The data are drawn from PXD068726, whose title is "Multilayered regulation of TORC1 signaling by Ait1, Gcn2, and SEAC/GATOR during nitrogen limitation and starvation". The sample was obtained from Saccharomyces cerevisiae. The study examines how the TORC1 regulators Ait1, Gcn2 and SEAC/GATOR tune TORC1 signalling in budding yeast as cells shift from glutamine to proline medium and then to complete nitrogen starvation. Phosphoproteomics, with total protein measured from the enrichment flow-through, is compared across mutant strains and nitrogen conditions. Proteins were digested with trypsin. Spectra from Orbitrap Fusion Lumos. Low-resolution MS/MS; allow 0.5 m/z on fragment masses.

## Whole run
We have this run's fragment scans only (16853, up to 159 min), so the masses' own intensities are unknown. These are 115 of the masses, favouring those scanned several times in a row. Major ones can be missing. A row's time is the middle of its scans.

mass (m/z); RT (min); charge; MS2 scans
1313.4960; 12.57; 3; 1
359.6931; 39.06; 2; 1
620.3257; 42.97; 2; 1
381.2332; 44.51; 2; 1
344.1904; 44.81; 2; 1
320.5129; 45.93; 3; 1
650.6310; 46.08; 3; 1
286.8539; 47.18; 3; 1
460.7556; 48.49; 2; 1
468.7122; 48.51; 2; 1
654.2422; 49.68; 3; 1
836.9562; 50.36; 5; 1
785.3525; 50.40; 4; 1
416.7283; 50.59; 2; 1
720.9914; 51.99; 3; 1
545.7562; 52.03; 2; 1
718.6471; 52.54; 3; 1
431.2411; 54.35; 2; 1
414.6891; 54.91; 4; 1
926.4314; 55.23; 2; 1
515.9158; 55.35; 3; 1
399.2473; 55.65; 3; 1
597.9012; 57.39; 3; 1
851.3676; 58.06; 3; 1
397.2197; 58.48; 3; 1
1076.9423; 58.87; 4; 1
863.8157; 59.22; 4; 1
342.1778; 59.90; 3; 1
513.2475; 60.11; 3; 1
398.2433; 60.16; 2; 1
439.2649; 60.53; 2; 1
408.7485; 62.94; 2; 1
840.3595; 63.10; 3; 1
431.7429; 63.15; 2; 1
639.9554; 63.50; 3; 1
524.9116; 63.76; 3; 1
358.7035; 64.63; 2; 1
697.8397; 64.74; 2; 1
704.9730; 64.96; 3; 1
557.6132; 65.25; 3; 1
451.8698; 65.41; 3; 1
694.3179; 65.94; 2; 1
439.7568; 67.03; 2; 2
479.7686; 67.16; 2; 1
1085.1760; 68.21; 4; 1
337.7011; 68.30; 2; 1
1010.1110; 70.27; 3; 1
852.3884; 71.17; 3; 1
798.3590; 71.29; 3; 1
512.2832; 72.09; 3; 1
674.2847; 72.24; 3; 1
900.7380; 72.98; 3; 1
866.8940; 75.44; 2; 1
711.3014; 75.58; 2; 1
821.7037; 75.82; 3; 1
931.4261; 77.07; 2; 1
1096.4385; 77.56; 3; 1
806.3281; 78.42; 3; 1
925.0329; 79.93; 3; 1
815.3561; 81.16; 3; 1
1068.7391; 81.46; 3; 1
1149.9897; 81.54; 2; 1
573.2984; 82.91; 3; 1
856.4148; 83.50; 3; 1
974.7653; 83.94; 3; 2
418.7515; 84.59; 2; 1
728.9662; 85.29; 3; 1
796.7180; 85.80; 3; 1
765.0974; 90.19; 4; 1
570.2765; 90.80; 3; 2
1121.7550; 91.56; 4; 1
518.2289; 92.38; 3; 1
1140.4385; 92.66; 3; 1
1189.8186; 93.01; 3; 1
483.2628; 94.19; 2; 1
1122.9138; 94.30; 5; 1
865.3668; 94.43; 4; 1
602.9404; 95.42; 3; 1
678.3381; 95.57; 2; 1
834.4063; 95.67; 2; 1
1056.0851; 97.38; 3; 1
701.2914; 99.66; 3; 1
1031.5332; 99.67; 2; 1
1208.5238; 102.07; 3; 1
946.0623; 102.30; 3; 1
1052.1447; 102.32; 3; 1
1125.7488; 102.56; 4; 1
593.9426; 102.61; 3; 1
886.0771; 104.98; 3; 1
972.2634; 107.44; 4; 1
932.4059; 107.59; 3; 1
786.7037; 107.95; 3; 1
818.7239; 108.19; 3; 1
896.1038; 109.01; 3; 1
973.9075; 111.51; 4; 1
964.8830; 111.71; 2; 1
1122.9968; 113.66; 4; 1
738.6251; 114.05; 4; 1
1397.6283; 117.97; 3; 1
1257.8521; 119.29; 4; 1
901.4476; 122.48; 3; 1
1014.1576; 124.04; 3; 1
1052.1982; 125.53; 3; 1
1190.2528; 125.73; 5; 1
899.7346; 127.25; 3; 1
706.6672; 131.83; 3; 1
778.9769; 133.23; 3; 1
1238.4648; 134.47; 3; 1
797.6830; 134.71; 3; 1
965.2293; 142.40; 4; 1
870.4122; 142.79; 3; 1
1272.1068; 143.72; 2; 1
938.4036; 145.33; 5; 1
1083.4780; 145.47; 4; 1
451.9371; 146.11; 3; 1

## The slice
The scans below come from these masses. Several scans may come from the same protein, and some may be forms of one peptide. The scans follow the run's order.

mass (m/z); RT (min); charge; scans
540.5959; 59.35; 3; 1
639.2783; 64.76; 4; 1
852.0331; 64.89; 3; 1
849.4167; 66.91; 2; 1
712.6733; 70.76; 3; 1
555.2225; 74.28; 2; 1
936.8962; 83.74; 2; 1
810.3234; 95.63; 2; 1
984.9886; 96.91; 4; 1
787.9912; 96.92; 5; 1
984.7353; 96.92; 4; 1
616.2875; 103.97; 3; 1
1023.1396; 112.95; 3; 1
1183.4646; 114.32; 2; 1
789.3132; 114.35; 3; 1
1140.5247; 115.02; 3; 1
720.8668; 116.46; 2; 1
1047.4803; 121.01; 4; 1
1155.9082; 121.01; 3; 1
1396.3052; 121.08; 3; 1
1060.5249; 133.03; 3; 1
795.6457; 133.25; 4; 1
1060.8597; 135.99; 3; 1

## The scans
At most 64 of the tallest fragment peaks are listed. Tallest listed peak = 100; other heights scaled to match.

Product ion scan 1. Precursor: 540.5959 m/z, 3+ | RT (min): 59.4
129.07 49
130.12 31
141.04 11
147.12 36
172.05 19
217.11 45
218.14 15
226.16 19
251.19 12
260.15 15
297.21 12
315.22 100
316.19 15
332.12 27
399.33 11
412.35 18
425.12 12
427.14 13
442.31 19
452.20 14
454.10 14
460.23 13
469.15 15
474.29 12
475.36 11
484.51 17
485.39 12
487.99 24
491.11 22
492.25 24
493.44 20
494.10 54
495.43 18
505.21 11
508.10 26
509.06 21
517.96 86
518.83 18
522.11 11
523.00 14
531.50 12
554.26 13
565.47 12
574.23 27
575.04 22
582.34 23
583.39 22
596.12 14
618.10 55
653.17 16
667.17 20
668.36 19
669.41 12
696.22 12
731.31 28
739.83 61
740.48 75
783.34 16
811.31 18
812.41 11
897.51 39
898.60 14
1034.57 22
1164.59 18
Assigned peaks: y1+ +K 147.12, y3+ +PA 315.22, y7+ 783.34, y8+ +N 897.51, y9+ +H 1034.57, y9++ 517.96, y10++ +L 574.23, y11++ +S 618.10, y11+++ 412.35, y1-H2O+ 129.07, y3-H2O+ 297.21, b2-H3PO4+ 141.04, b12-H3PO4++ or b11++ 653.17, precursor-H3PO4+++ 508.10, y8+ 13C 898.60
Proposed peptides:
1. AS[+79.9663]FSLHNDKPQPAK (prob. 85%)
2. ASFS[+79.9663]LHNDKPQPAK (prob. 10%)
The site of the modification is ambiguous.

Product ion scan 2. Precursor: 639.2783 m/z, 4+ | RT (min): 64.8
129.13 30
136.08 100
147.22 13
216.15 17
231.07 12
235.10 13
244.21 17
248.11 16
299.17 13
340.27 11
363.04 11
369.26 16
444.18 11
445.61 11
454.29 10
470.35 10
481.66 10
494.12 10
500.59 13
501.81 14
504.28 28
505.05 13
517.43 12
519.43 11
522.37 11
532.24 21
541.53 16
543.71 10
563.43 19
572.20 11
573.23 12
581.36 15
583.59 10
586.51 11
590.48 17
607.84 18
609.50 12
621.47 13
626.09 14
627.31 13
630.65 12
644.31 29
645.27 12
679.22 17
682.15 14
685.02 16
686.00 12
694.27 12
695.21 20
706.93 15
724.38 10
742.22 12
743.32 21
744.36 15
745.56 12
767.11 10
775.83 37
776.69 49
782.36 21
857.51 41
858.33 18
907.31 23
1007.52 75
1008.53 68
Assigned peaks: y4+ 532.24, y5+ +Y 695.21, y6+ +S 782.36, y8+ +PQ 1007.52, y8++ 504.28, y11++ +ENH 694.27, y12++ +Y 775.83, y13++ +Y 857.51, b2+ +SK 216.15, b6+ 742.22, b3-H3PO4+ 299.17, b6-H3PO4+ 644.31, b7-H3PO4+ 743.32, y3+ or a3+ 369.26, imm. Y 136.08, b6-H3PO4+ 13C 645.27
Proposed peptides:
1. SKT[+79.9663]ESEVYYENHPQSYYHGR (prob. 75%)
2. SKTES[+79.9663]EVYYENHPQSYYHGR (prob. 15%)
3. S[+79.9663]KTESEVYYENHPQSYYHGR (prob. 10%)
The site of the modification is ambiguous.

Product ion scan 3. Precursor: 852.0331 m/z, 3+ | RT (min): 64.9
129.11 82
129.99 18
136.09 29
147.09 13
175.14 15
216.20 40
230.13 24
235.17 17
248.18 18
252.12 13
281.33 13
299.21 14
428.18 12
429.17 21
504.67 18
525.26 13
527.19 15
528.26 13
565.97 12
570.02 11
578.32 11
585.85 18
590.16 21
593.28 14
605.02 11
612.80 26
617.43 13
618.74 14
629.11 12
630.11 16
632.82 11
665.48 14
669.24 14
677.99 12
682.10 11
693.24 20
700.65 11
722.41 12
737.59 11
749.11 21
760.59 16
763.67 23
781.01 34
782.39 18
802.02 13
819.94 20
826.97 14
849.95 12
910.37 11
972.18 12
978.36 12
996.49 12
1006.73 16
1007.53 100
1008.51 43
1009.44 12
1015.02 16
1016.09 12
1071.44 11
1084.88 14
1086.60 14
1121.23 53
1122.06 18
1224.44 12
Assigned peaks: y1+ +R 175.14, y6+ 782.39, y7+ +Q 910.37, y8+ +P 1007.53, y10++ +NH 630.11, y16++ 1015.02, b2+ +SK 216.20, y18-H3PO4++ 1121.23, b3-H3PO4+ 299.21, b4-H3PO4+ 428.18, imm. Y 136.09, y8+ 13C 1008.51
Proposed peptides:
1. SKT[+79.9663]ESEVYYENHPQSYYHGR (prob. 60%)
2. SKTES[+79.9663]EVYYENHPQSYYHGR (prob. 15%)
3. SKTESEVY[+79.9663]YENHPQSYYHGR (prob. 5%)
4. anything else (prob. 20%)
The site of the modification is ambiguous.

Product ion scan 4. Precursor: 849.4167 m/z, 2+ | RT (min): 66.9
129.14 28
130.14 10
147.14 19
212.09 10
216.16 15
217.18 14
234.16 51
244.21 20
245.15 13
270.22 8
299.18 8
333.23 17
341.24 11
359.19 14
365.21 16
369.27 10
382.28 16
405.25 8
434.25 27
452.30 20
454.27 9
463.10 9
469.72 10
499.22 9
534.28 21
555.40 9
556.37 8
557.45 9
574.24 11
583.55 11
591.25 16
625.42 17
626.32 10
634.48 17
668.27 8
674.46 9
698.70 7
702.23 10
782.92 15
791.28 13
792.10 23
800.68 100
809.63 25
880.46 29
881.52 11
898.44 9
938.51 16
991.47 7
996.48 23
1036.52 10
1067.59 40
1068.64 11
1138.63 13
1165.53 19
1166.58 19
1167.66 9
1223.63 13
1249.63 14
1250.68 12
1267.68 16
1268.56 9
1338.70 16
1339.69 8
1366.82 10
Assigned peaks: y1+ +K 147.14, y2+ +S 234.16, y3+ +V 333.23, y4+ +T 434.25, b2+ +RI 270.22, b3+ +V 369.27, b7++ 454.27, b8+ +E 1036.52, b9+ +E 1165.53, y2-H2O+ 216.16, b4-H3PO4+ 452.30, b7-H3PO4++ 405.25, b8-H3PO4+ 938.51, b8-H3PO4++ 469.72, b9-H3PO4+ 1067.59, b9-H3PO4++ 534.28, b11-H3PO4+ 1267.68, b11-H3PO4++ 634.48, a3+ 341.24, a1+ or y1-H2O+ 129.14, precursor-H3PO4++ 800.68, b9-H3PO4+ 13C 1068.64, b11-H3PO4+ 13C 1268.56
Proposed peptides:
1. RIVT[+79.9663]NNEEEVTVSK (prob. 99%)

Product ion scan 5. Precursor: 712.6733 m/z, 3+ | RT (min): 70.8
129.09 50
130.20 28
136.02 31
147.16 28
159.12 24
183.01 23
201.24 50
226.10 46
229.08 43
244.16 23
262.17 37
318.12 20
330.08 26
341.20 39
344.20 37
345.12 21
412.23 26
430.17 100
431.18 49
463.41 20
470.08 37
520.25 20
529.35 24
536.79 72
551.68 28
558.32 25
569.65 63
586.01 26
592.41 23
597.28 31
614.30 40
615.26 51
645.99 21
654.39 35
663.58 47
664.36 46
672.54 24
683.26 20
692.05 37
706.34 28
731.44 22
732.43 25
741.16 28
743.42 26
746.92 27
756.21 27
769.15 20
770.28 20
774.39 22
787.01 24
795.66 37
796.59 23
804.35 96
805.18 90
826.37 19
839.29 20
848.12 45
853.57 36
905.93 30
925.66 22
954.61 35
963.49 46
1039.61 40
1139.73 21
Assigned peaks: y1+ +K 147.16, y2+ +D 262.17, y4+ +PA 430.17, y5+ +K 558.32, y6+ +G 615.26, y7+ +K 743.42, y12++ 683.26, y17++ 954.61, b2+ +ID 229.08, b3+ +D 344.20, y1-H2O+ 129.09, y2-H2O+ 244.16, y4-H2O+ 412.23, y9-H3PO4++ 463.41, y10-H3PO4++ 520.25, y13-H3PO4++ 692.05, y16-H3PO4++ 848.12, a2+ 201.24, y13++ or b14-H3PO4++ 741.16, y15++ or b16-H3PO4++ 853.57
Proposed peptides:
1. IDDSPQDEVNS[+79.9663]IKGKPADK (prob. 99%)

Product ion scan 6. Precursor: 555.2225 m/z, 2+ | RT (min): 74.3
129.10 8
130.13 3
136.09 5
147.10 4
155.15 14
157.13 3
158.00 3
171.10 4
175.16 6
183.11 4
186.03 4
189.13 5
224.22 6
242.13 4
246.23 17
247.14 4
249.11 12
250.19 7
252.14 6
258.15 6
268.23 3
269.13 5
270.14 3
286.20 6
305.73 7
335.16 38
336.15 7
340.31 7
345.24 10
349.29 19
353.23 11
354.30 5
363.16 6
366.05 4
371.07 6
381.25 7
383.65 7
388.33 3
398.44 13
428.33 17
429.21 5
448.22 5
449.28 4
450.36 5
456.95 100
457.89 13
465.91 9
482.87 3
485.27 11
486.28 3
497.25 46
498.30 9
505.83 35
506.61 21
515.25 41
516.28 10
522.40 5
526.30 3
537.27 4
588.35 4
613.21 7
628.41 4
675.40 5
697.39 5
Assigned peaks: y1+ +R 175.16, y2+ +A 246.23, y3+ +V 345.24, y4+ +T[+79.9663] 526.30, y5+ +S 613.21, b4+ 497.25, y1-H2O+ 157.13, y4-H3PO4+ 428.33, y5-H3PO4+ 515.25, y6-H3PO4+ 628.41, y7-H2O++ 398.44, b3-H3PO4+ 286.20, b3-H2O+ 366.05, a2+ 269.13, precursor-H3PO4++ 505.83, y4-H3PO4+ 13C 429.21, b4+ 13C 498.30, y5-H3PO4+ 13C 516.28
Proposed peptides:
1. ES[+79.9663]SIST[+79.9663]VAR (prob. 60%)
2. ESS[+79.9663]IST[+79.9663]VAR (prob. 40%)
The site of the modification is ambiguous.

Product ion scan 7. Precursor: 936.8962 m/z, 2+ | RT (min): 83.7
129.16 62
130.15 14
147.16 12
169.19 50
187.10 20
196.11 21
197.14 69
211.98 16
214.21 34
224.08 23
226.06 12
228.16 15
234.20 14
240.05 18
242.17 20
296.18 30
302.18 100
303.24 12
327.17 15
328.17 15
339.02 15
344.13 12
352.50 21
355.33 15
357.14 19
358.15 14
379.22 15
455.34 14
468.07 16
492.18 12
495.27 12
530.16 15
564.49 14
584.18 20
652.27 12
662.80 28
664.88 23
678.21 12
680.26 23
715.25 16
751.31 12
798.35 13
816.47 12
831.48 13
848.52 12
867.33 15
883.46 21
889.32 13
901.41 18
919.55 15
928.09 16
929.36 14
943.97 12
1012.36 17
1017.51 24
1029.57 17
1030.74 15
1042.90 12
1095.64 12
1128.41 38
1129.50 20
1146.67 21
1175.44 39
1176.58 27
Assigned peaks: y1+ +K 147.16, y2+ +S 234.20, y7+ 831.48, y9+ +AD 1017.51, y16++ 901.41, b2+ +AD 187.10, b3+ +D 302.18, b5+ +MP 530.16, y1-H2O+ 129.16, y8-H3PO4+ 848.52, y8-NH3+ 929.36, y9-H3PO4+ 919.55, y11-H3PO4+ 1146.67, b2-H2O+ 169.19, precursor-H2O++ 928.09
Proposed peptides:
1. ADDMPVVQADNQTSS[+79.9663]SK (prob. 45%)
2. ADDMPVVQADNQTS[+79.9663]SSK (prob. 30%)
3. ADDMPVVQADNQT[+79.9663]SSSK (prob. 20%)
The site of the modification is ambiguous.

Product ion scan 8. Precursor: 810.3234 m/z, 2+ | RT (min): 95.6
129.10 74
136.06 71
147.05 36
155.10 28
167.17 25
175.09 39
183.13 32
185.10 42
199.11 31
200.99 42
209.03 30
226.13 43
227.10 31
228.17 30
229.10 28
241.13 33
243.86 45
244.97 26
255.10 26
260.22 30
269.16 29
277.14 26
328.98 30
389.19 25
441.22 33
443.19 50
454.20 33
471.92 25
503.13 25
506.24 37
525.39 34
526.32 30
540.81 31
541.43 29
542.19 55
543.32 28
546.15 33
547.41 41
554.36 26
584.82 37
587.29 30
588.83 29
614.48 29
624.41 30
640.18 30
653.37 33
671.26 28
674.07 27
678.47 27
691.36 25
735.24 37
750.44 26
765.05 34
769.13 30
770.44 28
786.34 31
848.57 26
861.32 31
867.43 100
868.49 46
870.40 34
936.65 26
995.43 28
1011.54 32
Assigned peaks: y1+ +K 147.05, y2+ +I 260.22, y4+ +NS[+79.9663] 541.43, y5+ +V 640.18, y6+ +E 769.13, y1-H2O+ 129.10, y5-H3PO4+ 542.19, y6-H3PO4+ 671.26, y7-H3PO4+ 786.34, y8-NH3+ 995.43, y9-H3PO4+ 1011.54, a2+ 200.99
Proposed peptides:
1. IDDS[+79.9663]PQDEVNS[+79.9663]IK (prob. 99%)

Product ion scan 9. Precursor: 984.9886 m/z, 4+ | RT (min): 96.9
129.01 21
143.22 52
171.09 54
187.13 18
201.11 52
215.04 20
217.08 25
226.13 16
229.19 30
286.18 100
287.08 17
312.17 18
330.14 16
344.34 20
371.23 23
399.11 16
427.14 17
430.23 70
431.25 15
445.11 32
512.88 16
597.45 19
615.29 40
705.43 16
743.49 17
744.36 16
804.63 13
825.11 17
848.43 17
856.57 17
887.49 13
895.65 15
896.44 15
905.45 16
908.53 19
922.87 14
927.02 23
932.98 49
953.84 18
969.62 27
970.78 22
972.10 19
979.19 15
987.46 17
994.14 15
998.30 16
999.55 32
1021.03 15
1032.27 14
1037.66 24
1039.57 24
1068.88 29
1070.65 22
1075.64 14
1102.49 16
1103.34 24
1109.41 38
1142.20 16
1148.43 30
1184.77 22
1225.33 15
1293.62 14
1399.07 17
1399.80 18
Assigned peaks: y4+ 430.23, y7+ +KGK 743.49, y8+ +I 856.57, y19++ 1068.88, y24+++ 895.65, b2+ +AV 171.09, b3+ +D 286.18, b4+ +I 399.11, b27+++ 972.10, y1-H2O+ 129.01, y10-H3PO4+ 1039.57, y17-H3PO4++ 905.45, y23-H3PO4++ 1225.33, y24-H3PO4++ 1293.62, b9-H2O+ 896.44, a2+ 143.22, a4+ 371.23, y6+ or b6+ 615.29, y26-H3PO4+++ or y25+++ 932.98, y4+ 13C 431.25
Proposed peptides:
1. AVDIDTIDAQPLHEGPKIDDSPQDEVNS[+79.9663]IKGKPADK as its M+1 isotope (prob. 45%)
2. AVDIDTIDAQPLHEGPKIDDS[+79.9663]PQDEVNSIKGKPADK as its M+1 isotope (prob. 30%)
3. AVDIDT[+79.9663]IDAQPLHEGPKIDDSPQDEVNSIKGKPADK as its M+1 isotope (prob. 20%)
The site of the modification is ambiguous.

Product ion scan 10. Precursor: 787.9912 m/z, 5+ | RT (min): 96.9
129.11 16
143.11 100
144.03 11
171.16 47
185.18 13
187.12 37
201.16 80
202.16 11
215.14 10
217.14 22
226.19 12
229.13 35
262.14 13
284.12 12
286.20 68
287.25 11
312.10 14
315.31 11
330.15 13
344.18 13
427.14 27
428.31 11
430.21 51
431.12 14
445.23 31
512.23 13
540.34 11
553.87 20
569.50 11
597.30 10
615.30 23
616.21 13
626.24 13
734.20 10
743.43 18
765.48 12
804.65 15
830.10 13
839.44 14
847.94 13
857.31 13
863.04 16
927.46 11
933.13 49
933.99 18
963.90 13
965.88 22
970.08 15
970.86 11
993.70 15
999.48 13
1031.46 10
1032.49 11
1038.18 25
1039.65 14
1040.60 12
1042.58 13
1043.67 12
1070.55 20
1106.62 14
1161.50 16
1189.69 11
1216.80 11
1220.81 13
Assigned peaks: y2+ +DK 262.14, y4+ +PA 430.21, y7+ +KGK 743.43, y9++ +S[+79.9663]I 512.23, b2+ +AV 171.16, b3+ +D 286.20, b10+ 1042.58, y1-H2O+ 129.11, y5-H2O+ 540.34, y10-H3PO4+ 1039.65, y16-H3PO4++ 847.94, a2+ 143.11, b6-H2O+ or y6-H2O+ 597.30, y6+ or b6+ 615.30, y25+++ or y26-H3PO4+++ 933.13, y4+ 13C 431.12, y10-H3PO4+ 13C 1040.60
Proposed peptides:
1. AVDIDTIDAQPLHEGPKIDDSPQDEVNS[+79.9663]IKGKPADK (prob. 45%)
2. AVDIDTIDAQPLHEGPKIDDS[+79.9663]PQDEVNSIKGKPADK (prob. 45%)
The site of the modification is ambiguous.

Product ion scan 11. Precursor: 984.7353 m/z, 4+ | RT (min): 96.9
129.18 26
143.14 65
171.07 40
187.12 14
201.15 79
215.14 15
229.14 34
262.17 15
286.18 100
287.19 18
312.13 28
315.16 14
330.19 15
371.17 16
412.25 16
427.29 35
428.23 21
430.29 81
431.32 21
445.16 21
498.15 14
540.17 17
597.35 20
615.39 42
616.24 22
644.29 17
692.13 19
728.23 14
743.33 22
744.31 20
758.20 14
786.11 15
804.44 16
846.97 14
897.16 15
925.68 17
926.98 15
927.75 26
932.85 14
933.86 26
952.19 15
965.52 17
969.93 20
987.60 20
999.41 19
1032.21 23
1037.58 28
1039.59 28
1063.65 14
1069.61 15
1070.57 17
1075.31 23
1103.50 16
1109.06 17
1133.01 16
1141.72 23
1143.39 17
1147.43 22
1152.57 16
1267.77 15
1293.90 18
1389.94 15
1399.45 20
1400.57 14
Relative to scan 5, the neutral mass is about 1799.91 Da heavier. The peaks in common include that scan's y2+, y4+, y6+ and y7+.
Assigned peaks: y2+ +DK 262.17, y4+ +PA 430.29, y6+ +GK 615.39, y7+ +K 743.33, y16++ 897.16, y20++ 1133.01, y25++ 1399.45, y28+++ +AQP 1032.21, y31+++ +TID 1141.72, b2+ +AV 171.07, b3+ +D 286.18, y1-H2O+ 129.18, y3-H2O+ 315.16, y4-H2O+ 412.25, y9-H3PO4+ 925.68, y10-H3PO4+ 1039.59, y12-H3PO4+ 1267.77, y13-H3PO4++ 692.13, y24-H3PO4++ 1293.90, b20-H2O++ 1063.65, a2+ 143.14, b6-H2O+ or y6-H2O+ 597.35, y4+ 13C 431.32, y6+ 13C 616.24
Proposed peptides:
1. AVDIDTIDAQPLHEGPKIDDSPQDEVNS[+79.9663]IKGKPADK (prob. 60%)
2. AVDIDTIDAQPLHEGPKIDDS[+79.9663]PQDEVNSIKGKPADK (prob. 30%)
3. AVDIDT[+79.9663]IDAQPLHEGPKIDDSPQDEVNSIKGKPADK (prob. 5%)
The site of the modification is ambiguous.

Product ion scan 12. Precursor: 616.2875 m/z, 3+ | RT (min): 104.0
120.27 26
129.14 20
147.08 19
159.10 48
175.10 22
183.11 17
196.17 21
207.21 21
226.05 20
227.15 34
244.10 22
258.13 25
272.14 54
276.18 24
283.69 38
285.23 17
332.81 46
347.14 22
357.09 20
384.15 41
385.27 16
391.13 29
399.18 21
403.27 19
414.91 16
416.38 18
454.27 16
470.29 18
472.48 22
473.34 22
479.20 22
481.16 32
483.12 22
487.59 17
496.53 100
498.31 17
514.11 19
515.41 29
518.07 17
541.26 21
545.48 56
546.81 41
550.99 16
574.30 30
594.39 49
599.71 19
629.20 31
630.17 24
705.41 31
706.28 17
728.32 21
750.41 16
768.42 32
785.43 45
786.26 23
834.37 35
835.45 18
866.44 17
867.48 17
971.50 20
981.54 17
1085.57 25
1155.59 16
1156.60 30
Assigned peaks: nothing assigned
Proposed peptides: no confident match

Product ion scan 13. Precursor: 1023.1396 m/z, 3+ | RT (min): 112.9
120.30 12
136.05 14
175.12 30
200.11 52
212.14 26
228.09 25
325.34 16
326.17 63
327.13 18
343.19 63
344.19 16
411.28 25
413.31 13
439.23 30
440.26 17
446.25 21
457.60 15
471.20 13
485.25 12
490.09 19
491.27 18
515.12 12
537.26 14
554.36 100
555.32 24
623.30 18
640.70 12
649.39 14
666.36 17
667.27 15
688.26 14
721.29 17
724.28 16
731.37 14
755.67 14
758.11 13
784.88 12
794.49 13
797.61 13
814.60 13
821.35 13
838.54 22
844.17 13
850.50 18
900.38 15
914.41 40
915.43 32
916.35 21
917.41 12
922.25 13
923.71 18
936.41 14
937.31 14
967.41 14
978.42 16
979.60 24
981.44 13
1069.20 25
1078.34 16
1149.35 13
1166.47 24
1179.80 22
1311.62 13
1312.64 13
Assigned peaks: y1+ +R 175.12, y3+ +PA 343.19, y5+ +PN 554.36, y6+ +S[+79.9663] 721.29, y8+ +NT 936.41, y10+ +TE 1166.47, b2+ +NL 228.09, b4+ +PN 439.23, b6+ +NI 666.36, y3-NH3+ 326.17, y5-NH3+ 537.26, y6-H3PO4+ 623.30, y7-H3PO4+ 724.28, y9-H3PO4+ 967.41, y12-H3PO4+ 1311.62, y19-H3PO4++ 979.60, a2+ 200.11, y5+ 13C 555.32, y12-H3PO4+ 13C 1312.64
Proposed peptides:
1. NLPNNISTTGGNTFGGLNETENTS[+79.9663]PNPAR (prob. 98%)

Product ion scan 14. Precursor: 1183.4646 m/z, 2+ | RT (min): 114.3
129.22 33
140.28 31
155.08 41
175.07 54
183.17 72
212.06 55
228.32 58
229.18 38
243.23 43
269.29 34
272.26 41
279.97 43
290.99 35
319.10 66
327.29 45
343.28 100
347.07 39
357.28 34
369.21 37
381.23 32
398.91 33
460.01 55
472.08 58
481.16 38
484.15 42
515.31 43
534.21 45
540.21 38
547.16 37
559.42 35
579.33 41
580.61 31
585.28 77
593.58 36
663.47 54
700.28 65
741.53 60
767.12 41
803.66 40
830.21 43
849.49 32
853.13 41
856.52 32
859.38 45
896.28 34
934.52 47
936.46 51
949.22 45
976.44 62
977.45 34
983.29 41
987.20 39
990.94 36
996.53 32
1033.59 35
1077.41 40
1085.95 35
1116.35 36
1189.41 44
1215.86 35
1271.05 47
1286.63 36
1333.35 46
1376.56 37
Assigned peaks: y1+ +R 175.07, y2+ +P 272.26, y3+ +A 343.28, y4+ +E 472.08, y5+ +I 585.28, y6+ +D 700.28, y8+ +EF 976.44, b3+ +TGC[+57.0215] 319.10, y12-H3PO4+ 1376.56, a3+ 290.99, y8+ 13C 977.45
Proposed peptides:
1. TGC[+57.0215]ISEEDTS[+79.9663]DDEFDIEAPR (prob. 50%)
2. TGC[+57.0215]ISEEDT[+79.9663]SDDEFDIEAPR (prob. 25%)
3. TGC[+57.0215]IS[+79.9663]EEDTSDDEFDIEAPR (prob. 10%)
4. T[+79.9663]GC[+57.0215]ISEEDTSDDEFDIEAPR (prob. 5%)
The site of the modification is ambiguous.

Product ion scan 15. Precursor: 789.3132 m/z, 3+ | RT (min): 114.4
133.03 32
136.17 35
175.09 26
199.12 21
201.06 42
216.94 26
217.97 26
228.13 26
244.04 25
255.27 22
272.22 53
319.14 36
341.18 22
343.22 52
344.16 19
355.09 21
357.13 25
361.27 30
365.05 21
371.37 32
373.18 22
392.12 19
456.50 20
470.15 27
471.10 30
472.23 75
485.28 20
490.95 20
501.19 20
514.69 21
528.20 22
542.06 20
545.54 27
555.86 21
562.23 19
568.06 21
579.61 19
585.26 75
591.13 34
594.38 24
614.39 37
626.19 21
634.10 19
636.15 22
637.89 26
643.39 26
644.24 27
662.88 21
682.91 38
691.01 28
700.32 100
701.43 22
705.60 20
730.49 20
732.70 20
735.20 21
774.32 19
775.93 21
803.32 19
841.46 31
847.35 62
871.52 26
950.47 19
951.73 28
Assigned peaks: y1+ +R 175.09, y2+ +P 272.22, y3+ +A 343.22, y4+ +E 472.23, y5+ +I 585.26, y6+ +D 700.32, y7+ +F 847.35, b3+ +TGC[+57.0215] 319.14, b5-H3PO4+ 501.19, y6+ 13C 701.43
Proposed peptides:
1. TGC[+57.0215]IS[+79.9663]EEDTSDDEFDIEAPR (prob. 40%)
2. TGC[+57.0215]ISEEDTS[+79.9663]DDEFDIEAPR (prob. 25%)
3. TGC[+57.0215]ISEEDT[+79.9663]SDDEFDIEAPR (prob. 20%)
4. anything else (prob. 15%)
The site of the modification is ambiguous.

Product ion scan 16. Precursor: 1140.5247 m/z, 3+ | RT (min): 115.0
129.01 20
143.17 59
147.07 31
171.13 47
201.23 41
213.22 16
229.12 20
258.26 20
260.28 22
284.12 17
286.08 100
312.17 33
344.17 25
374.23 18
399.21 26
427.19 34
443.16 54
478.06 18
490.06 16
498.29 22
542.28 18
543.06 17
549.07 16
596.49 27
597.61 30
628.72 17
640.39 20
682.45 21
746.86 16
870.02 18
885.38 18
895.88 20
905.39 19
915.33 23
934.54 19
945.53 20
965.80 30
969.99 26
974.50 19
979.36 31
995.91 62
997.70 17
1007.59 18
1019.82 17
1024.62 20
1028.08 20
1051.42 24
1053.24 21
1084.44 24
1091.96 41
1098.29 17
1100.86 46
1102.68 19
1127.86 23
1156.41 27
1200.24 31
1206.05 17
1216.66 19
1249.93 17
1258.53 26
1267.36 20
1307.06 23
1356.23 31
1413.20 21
Against scan 8, this peptide measures about 1799.92 Da heavier. The peaks in common include scan 8's y1+, y2+ and y5+.
Assigned peaks: y1+ +K 147.07, y2+ +I 260.28, y3+ +S[+79.9663] 427.19, y5+ +VN 640.39, y18++ 1084.44, b2+ +AV 171.13, b3+ +D 286.08, b4+ +I 399.21, b21++ 1156.41, y1-H2O+ 129.01, y5-H3PO4+ 542.28, y10-H2O+ 1258.53, b27-H3PO4+++ 965.80, a2+ 143.17, y4-H3PO4+ or y7++ 443.16, b29+++ or y19-H3PO4++ 1091.96
Proposed peptides:
1. AVDIDTIDAQPLHEGPKIDDS[+79.9663]PQDEVNS[+79.9663]IK (prob. 50%)
2. AVDIDT[+79.9663]IDAQPLHEGPKIDDSPQDEVNS[+79.9663]IK (prob. 35%)
3. anything else (prob. 15%)
The site of the modification is ambiguous.

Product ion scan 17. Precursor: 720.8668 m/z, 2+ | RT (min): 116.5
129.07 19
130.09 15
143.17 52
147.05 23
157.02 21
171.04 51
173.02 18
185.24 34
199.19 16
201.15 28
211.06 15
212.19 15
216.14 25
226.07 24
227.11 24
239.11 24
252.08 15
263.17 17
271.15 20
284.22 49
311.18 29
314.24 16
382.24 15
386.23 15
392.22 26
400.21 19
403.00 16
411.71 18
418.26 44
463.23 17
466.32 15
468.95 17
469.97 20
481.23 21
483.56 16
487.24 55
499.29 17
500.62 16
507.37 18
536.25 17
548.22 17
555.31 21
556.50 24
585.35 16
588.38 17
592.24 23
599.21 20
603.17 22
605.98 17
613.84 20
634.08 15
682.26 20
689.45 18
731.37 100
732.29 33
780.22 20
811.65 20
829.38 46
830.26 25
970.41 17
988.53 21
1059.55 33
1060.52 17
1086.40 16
Assigned peaks: y1+ +K 147.05, y4+ +PSS 418.26, y5+ +S[+79.9663] 585.35, y7+ +PF 829.38, y10+ +GSL 1086.40, b2+ +AV 171.04, b3+ +I 284.22, b6+ +AGS 499.29, y1-H2O+ 129.07, y2-H2O+ 216.14, y4-H2O+ 400.21, y5-H3PO4+ 487.24, y7-H3PO4+ 731.37, y10-H3PO4+ 988.53, y11-H3PO4+ 1059.55, b6-H2O+ 481.23, a2+ 143.17, y7+ 13C 830.26, y11-H3PO4+ 13C 1060.52
Proposed peptides:
1. AVIAGSLPFS[+79.9663]PSSK (prob. 95%)

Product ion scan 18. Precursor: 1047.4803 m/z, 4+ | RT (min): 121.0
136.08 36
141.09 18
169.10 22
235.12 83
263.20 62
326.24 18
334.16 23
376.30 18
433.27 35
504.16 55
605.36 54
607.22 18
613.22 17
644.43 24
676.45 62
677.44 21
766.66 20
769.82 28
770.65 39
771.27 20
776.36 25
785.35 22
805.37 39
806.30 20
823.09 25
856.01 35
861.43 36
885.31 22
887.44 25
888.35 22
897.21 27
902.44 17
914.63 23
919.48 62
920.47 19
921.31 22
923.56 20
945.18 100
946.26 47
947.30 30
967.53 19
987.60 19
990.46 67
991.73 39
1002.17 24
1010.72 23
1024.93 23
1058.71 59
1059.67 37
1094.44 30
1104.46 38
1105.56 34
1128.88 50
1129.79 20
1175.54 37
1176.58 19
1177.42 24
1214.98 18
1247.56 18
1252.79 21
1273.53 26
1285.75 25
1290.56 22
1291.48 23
Assigned peaks: y3+ +SNR 376.30, y4+ +G 433.27, y5+ +A 504.16, y6+ +T 605.36, y7+ +A 676.45, y8+ +E 805.37, y9+ +N 919.48, y10+ +A 990.46, y11+ +N 1104.46, y12+ +A 1175.54, y13+ +D 1290.56, b2+ +VY 263.20, b3+ +A 334.16, y9-NH3+ 902.44, y13-NH3+ 1273.53, y16-H3PO4++ 785.35, a2+ 235.12, imm. Y 136.08, y7+ 13C 677.44, y8+ 13C 806.30, y9+ 13C 920.47, y12+ 13C 1176.58, y13+ 13C 1291.48
Proposed peptides:
1. VYAPPGYEQYARPQDELEDLNAS[+79.9663]PLDANANEATAGSNR (prob. 85%)
2. anything else (prob. 15%)

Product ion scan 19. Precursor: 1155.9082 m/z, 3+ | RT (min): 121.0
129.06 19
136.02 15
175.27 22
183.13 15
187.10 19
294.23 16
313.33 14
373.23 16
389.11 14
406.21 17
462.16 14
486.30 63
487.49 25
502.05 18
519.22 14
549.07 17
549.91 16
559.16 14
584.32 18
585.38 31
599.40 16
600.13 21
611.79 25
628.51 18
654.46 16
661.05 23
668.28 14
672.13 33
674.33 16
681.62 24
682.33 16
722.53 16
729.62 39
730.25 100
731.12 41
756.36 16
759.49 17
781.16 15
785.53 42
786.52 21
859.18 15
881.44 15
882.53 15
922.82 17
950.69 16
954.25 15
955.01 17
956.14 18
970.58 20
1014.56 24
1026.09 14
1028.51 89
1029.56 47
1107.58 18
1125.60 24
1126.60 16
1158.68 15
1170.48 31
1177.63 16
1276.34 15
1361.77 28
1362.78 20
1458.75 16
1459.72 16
Assigned peaks: y1+ +R 175.27, y3+ +LT 389.11, y4+ +P 486.30, y5+ +V 585.38, y7+ +TV 785.53, y9+ +ND 1014.56, y10+ +Y 1177.63, y12+ +PS 1361.77, y12++ 681.62, y13+ +P 1458.75, y13++ 730.25, y21++ 1170.48, b5+ 559.16, b7+ +IS 759.49, b12++ 661.05, b6-H2O+ 654.46, b10-H3PO4+ 1028.51, b11-H3PO4+ 1125.60, b12-H3PO4++ 611.79, b15-H3PO4++ 781.16, b18-H3PO4++ 955.01, imm. Y 136.02, y4+ 13C 487.49, y7+ 13C 786.52, b10-H3PO4+ 13C 1029.56, b11-H3PO4+ 13C 1126.60, y12+ 13C 1362.78, y13+ 13C 1459.72
Proposed peptides:
1. ERTATISAES[+79.9663]PPPLQYNAPPSYNDTVVPLTR as its M+1 isotope (prob. 80%)
2. ERTATIS[+79.9663]AESPPPLQYNAPPSYNDTVVPLTR as its M+1 isotope (prob. 15%)
The site of the modification is ambiguous.

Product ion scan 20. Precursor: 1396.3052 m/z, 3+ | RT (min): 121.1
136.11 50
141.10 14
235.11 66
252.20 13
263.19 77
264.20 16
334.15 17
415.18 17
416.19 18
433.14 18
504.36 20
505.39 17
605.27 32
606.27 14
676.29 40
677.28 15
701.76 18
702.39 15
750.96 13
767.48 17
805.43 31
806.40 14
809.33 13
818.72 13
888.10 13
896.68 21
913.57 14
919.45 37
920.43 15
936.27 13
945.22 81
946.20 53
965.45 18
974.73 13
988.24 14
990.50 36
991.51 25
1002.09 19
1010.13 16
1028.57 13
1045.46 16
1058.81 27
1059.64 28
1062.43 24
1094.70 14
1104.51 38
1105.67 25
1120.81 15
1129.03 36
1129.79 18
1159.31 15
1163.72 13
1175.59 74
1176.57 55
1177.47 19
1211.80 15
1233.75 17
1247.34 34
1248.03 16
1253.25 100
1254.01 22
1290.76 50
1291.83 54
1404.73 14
Same neutral mass as scan 18, at another charge and at about the same time. Shared peaks include that scan's y6+, y7+, y8+, y9+, y10+, y11+, y12+ and y13+.
Assigned peaks: y4+ 433.14, y5+ +A 504.36, y6+ +T 605.27, y7+ +A 676.29, y8+ +E 805.43, y9+ +N 919.45, y10+ +A 990.50, y11+ +N 1104.51, y12+ +A 1175.59, y13+ +D 1290.76, y14++ +L 702.39, y15++ +P 750.96, y34+++ 1253.25, b2+ +VY 263.19, b3+ +A 334.15, y4-H2O+ 415.18, y4-NH3+ 416.19, b20-H2O++ 1159.31, a2+ 235.11, imm. Y 136.11, y6+ 13C 606.27, y7+ 13C 677.28, y8+ 13C 806.40, y9+ 13C 920.43, y10+ 13C 991.51, y12+ 13C 1176.57
Proposed peptides:
1. VYAPPGYEQYARPQDELEDLNAS[+79.9663]PLDANANEATAGSNR (prob. 80%)
2. anything else (prob. 20%)

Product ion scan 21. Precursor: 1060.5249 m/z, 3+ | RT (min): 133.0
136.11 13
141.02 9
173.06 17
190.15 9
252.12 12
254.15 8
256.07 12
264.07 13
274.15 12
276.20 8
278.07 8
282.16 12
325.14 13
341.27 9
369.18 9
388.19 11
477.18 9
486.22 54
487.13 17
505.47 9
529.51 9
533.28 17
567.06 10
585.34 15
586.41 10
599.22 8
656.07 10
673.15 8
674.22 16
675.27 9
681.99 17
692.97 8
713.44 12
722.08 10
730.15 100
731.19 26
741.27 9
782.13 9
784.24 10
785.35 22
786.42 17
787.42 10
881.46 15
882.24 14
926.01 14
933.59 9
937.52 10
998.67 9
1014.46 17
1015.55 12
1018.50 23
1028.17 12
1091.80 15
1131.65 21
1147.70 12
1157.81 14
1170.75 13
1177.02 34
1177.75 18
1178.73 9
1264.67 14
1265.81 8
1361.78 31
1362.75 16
Assigned peaks: y2+ +TR 276.20, y4+ +PL 486.22, y5+ +V 585.34, y7+ +TV 785.35, y9+ +ND 1014.46, y10+ +Y 1177.75, y11+ +S 1264.67, y12+ +P 1361.78, y13++ +P 730.15, b2+ +TA 173.06, b3+ +T 274.15, b7+ 674.22, b3-H2O+ 256.07, b4-H2O+ 369.18, b10-H3PO4+ 937.52, b12-H3PO4+ 1147.70, b21-H3PO4++ 1091.80, b21-H2O++ 1131.65, precursor-H3PO4+++ 1028.17, imm. Y 136.11, y4+ 13C 487.13, b7+ 13C 675.27, y9+ 13C 1015.55, y10+ 13C 1178.73, y11+ 13C 1265.81, y12+ 13C 1362.75
Proposed peptides:
1. TATISAES[+79.9663]PPPLQYNAPPSYNDTVVPLTR (prob. 75%)
2. TATISAESPPPLQY[+79.9663]NAPPSYNDTVVPLTR (prob. 10%)
3. TATIS[+79.9663]AESPPPLQYNAPPSYNDTVVPLTR (prob. 10%)
The site of the modification is ambiguous.

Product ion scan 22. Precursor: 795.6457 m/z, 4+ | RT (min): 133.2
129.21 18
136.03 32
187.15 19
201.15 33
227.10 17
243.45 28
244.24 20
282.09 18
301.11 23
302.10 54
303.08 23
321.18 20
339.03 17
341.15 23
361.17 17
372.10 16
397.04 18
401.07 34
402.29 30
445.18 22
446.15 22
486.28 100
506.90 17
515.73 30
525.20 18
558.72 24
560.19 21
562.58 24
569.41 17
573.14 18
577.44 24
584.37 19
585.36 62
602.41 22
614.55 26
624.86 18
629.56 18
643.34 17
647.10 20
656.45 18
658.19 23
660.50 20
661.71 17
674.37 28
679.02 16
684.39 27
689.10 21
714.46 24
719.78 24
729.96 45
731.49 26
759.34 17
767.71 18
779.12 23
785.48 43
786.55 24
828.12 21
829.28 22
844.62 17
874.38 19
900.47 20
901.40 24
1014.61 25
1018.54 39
Assigned peaks: y4+ 486.28, y5+ +V 585.36, y6+ +V 684.39, y7+ +T 785.48, y8+ +D 900.47, y9+ +N 1014.61, y13++ 729.96, b7+ 674.37, b14-H3PO4++ 719.78, imm. Y 136.03, y7+ 13C 786.55
Proposed peptides:
1. TATISAES[+79.9663]PPPLQYNAPPSYNDTVVPLTR (prob. 35%)
2. TATIS[+79.9663]AESPPPLQYNAPPSYNDTVVPLTR (prob. 15%)
3. T[+79.9663]ATISAESPPPLQYNAPPSYNDTVVPLTR (prob. 15%)
4. TAT[+79.9663]ISAESPPPLQYNAPPSYNDTVVPLTR (prob. 15%)
5. anything else (prob. 20%)
The site of the modification is ambiguous.

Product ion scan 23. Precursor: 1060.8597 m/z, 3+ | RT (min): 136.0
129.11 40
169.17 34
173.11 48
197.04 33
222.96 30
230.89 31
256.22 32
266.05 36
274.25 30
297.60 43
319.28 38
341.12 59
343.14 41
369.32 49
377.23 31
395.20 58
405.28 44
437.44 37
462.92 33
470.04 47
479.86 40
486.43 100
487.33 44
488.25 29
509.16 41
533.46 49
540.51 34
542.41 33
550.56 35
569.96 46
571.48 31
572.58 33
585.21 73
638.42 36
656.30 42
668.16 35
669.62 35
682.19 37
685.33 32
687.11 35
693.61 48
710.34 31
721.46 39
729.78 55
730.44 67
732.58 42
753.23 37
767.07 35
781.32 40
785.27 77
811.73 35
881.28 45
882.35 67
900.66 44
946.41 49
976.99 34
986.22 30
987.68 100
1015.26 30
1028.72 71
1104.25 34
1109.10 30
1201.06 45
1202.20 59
Assigned peaks: y4+ 486.43, y5+ +V 585.21, y7+ +TV 785.27, y8+ +D 900.66, b2+ +TA 173.11, b3+ +T 274.25, y4+ 13C 487.33
Proposed peptides:
1. TATISAES[+79.9663]PPPLQYNAPPSYNDTVVPLTR as its M+1 isotope (prob. 50%)
2. TATIS[+79.9663]AESPPPLQYNAPPSYNDTVVPLTR as its M+1 isotope (prob. 25%)
3. TATISAESPPPLQYNAPPS[+79.9663]YNDTVVPLTR as its M+1 isotope (prob. 5%)
4. anything else (prob. 20%)
The site of the modification is ambiguous.

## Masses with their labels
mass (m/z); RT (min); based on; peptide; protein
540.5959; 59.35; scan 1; AS[+79.9663]FSLHNDKPQPAK (site uncertain); MHP1
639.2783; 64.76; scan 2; SKT[+79.9663]ESEVYYENHPQSYYHGR (site uncertain); MHP1
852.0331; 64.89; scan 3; SKT[+79.9663]ESEVYYENHPQSYYHGR (uncertain); MHP1, if the peptide is right
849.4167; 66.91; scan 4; RIVT[+79.9663]NNEEEVTVSK; MHP1
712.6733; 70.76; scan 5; IDDSPQDEVNS[+79.9663]IKGKPADK; VBA4
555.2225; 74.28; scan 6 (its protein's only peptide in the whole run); ES[+79.9663]SIST[+79.9663]VAR (site uncertain); DLT1 (rests on one peptide)
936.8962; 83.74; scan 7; ADDMPVVQADNQTSS[+79.9663]SK (site uncertain); VBA4
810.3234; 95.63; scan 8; IDDS[+79.9663]PQDEVNS[+79.9663]IK; VBA4
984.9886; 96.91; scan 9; AVDIDTIDAQPLHEGPKIDDSPQDEVNS[+79.9663]IKGKPADK as its M+1 isotope (site uncertain); VBA4
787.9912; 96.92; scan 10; AVDIDTIDAQPLHEGPKIDDSPQDEVNS[+79.9663]IKGKPADK (site uncertain); VBA4
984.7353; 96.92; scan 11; AVDIDTIDAQPLHEGPKIDDSPQDEVNS[+79.9663]IKGKPADK (site uncertain); VBA4
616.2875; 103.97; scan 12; unlabelled; -
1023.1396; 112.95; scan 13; NLPNNISTTGGNTFGGLNETENTS[+79.9663]PNPAR; NHX1
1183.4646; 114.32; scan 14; TGC[+57.0215]ISEEDTS[+79.9663]DDEFDIEAPR (site uncertain); NHX1
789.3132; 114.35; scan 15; TGC[+57.0215]IS[+79.9663]EEDTSDDEFDIEAPR (site uncertain); NHX1
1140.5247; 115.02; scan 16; AVDIDTIDAQPLHEGPKIDDS[+79.9663]PQDEVNS[+79.9663]IK (site uncertain); VBA4
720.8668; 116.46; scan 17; AVIAGSLPFS[+79.9663]PSSK; MSA1
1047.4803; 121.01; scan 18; VYAPPGYEQYARPQDELEDLNAS[+79.9663]PLDANANEATAGSNR; SEC9
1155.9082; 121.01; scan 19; ERTATISAES[+79.9663]PPPLQYNAPPSYNDTVVPLTR as its M+1 isotope (site uncertain); MHP1
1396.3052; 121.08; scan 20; VYAPPGYEQYARPQDELEDLNAS[+79.9663]PLDANANEATAGSNR (uncertain); SEC9, if the peptide is right
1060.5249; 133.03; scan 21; TATISAES[+79.9663]PPPLQYNAPPSYNDTVVPLTR (site uncertain); MHP1
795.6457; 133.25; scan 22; TATISAES[+79.9663]PPPLQYNAPPSYNDTVVPLTR (only a guess); MHP1, if the peptide is right
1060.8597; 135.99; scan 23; TATISAES[+79.9663]PPPLQYNAPPSYNDTVVPLTR as its M+1 isotope (only a guess); MHP1, if the peptide is right

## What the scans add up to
- Scans 1, 2, 4, 19 and 21: 5 peptides of MAP-homologous protein 1 (MHP1, P43638). These scans cover residues 189-239, 308-321 and 574-587 of its 1398 residues. Scans 3, 22 and 23 may belong here too.
- Scans 5, 7, 8, 9, 10, 11 and 16: 5 peptides of Vacuolar basic amino acid transporter 4 (VBA4, Q04602). These scans cover residues 79-114 and 175-191 of its 768 residues.
- Scans 13, 14 and 15: 2 peptides of Endosomal/prevacuolar sodium/hydrogen exchanger (NHX1, Q04121). These scans cover residues 490-509 and 546-574 of its 633 residues.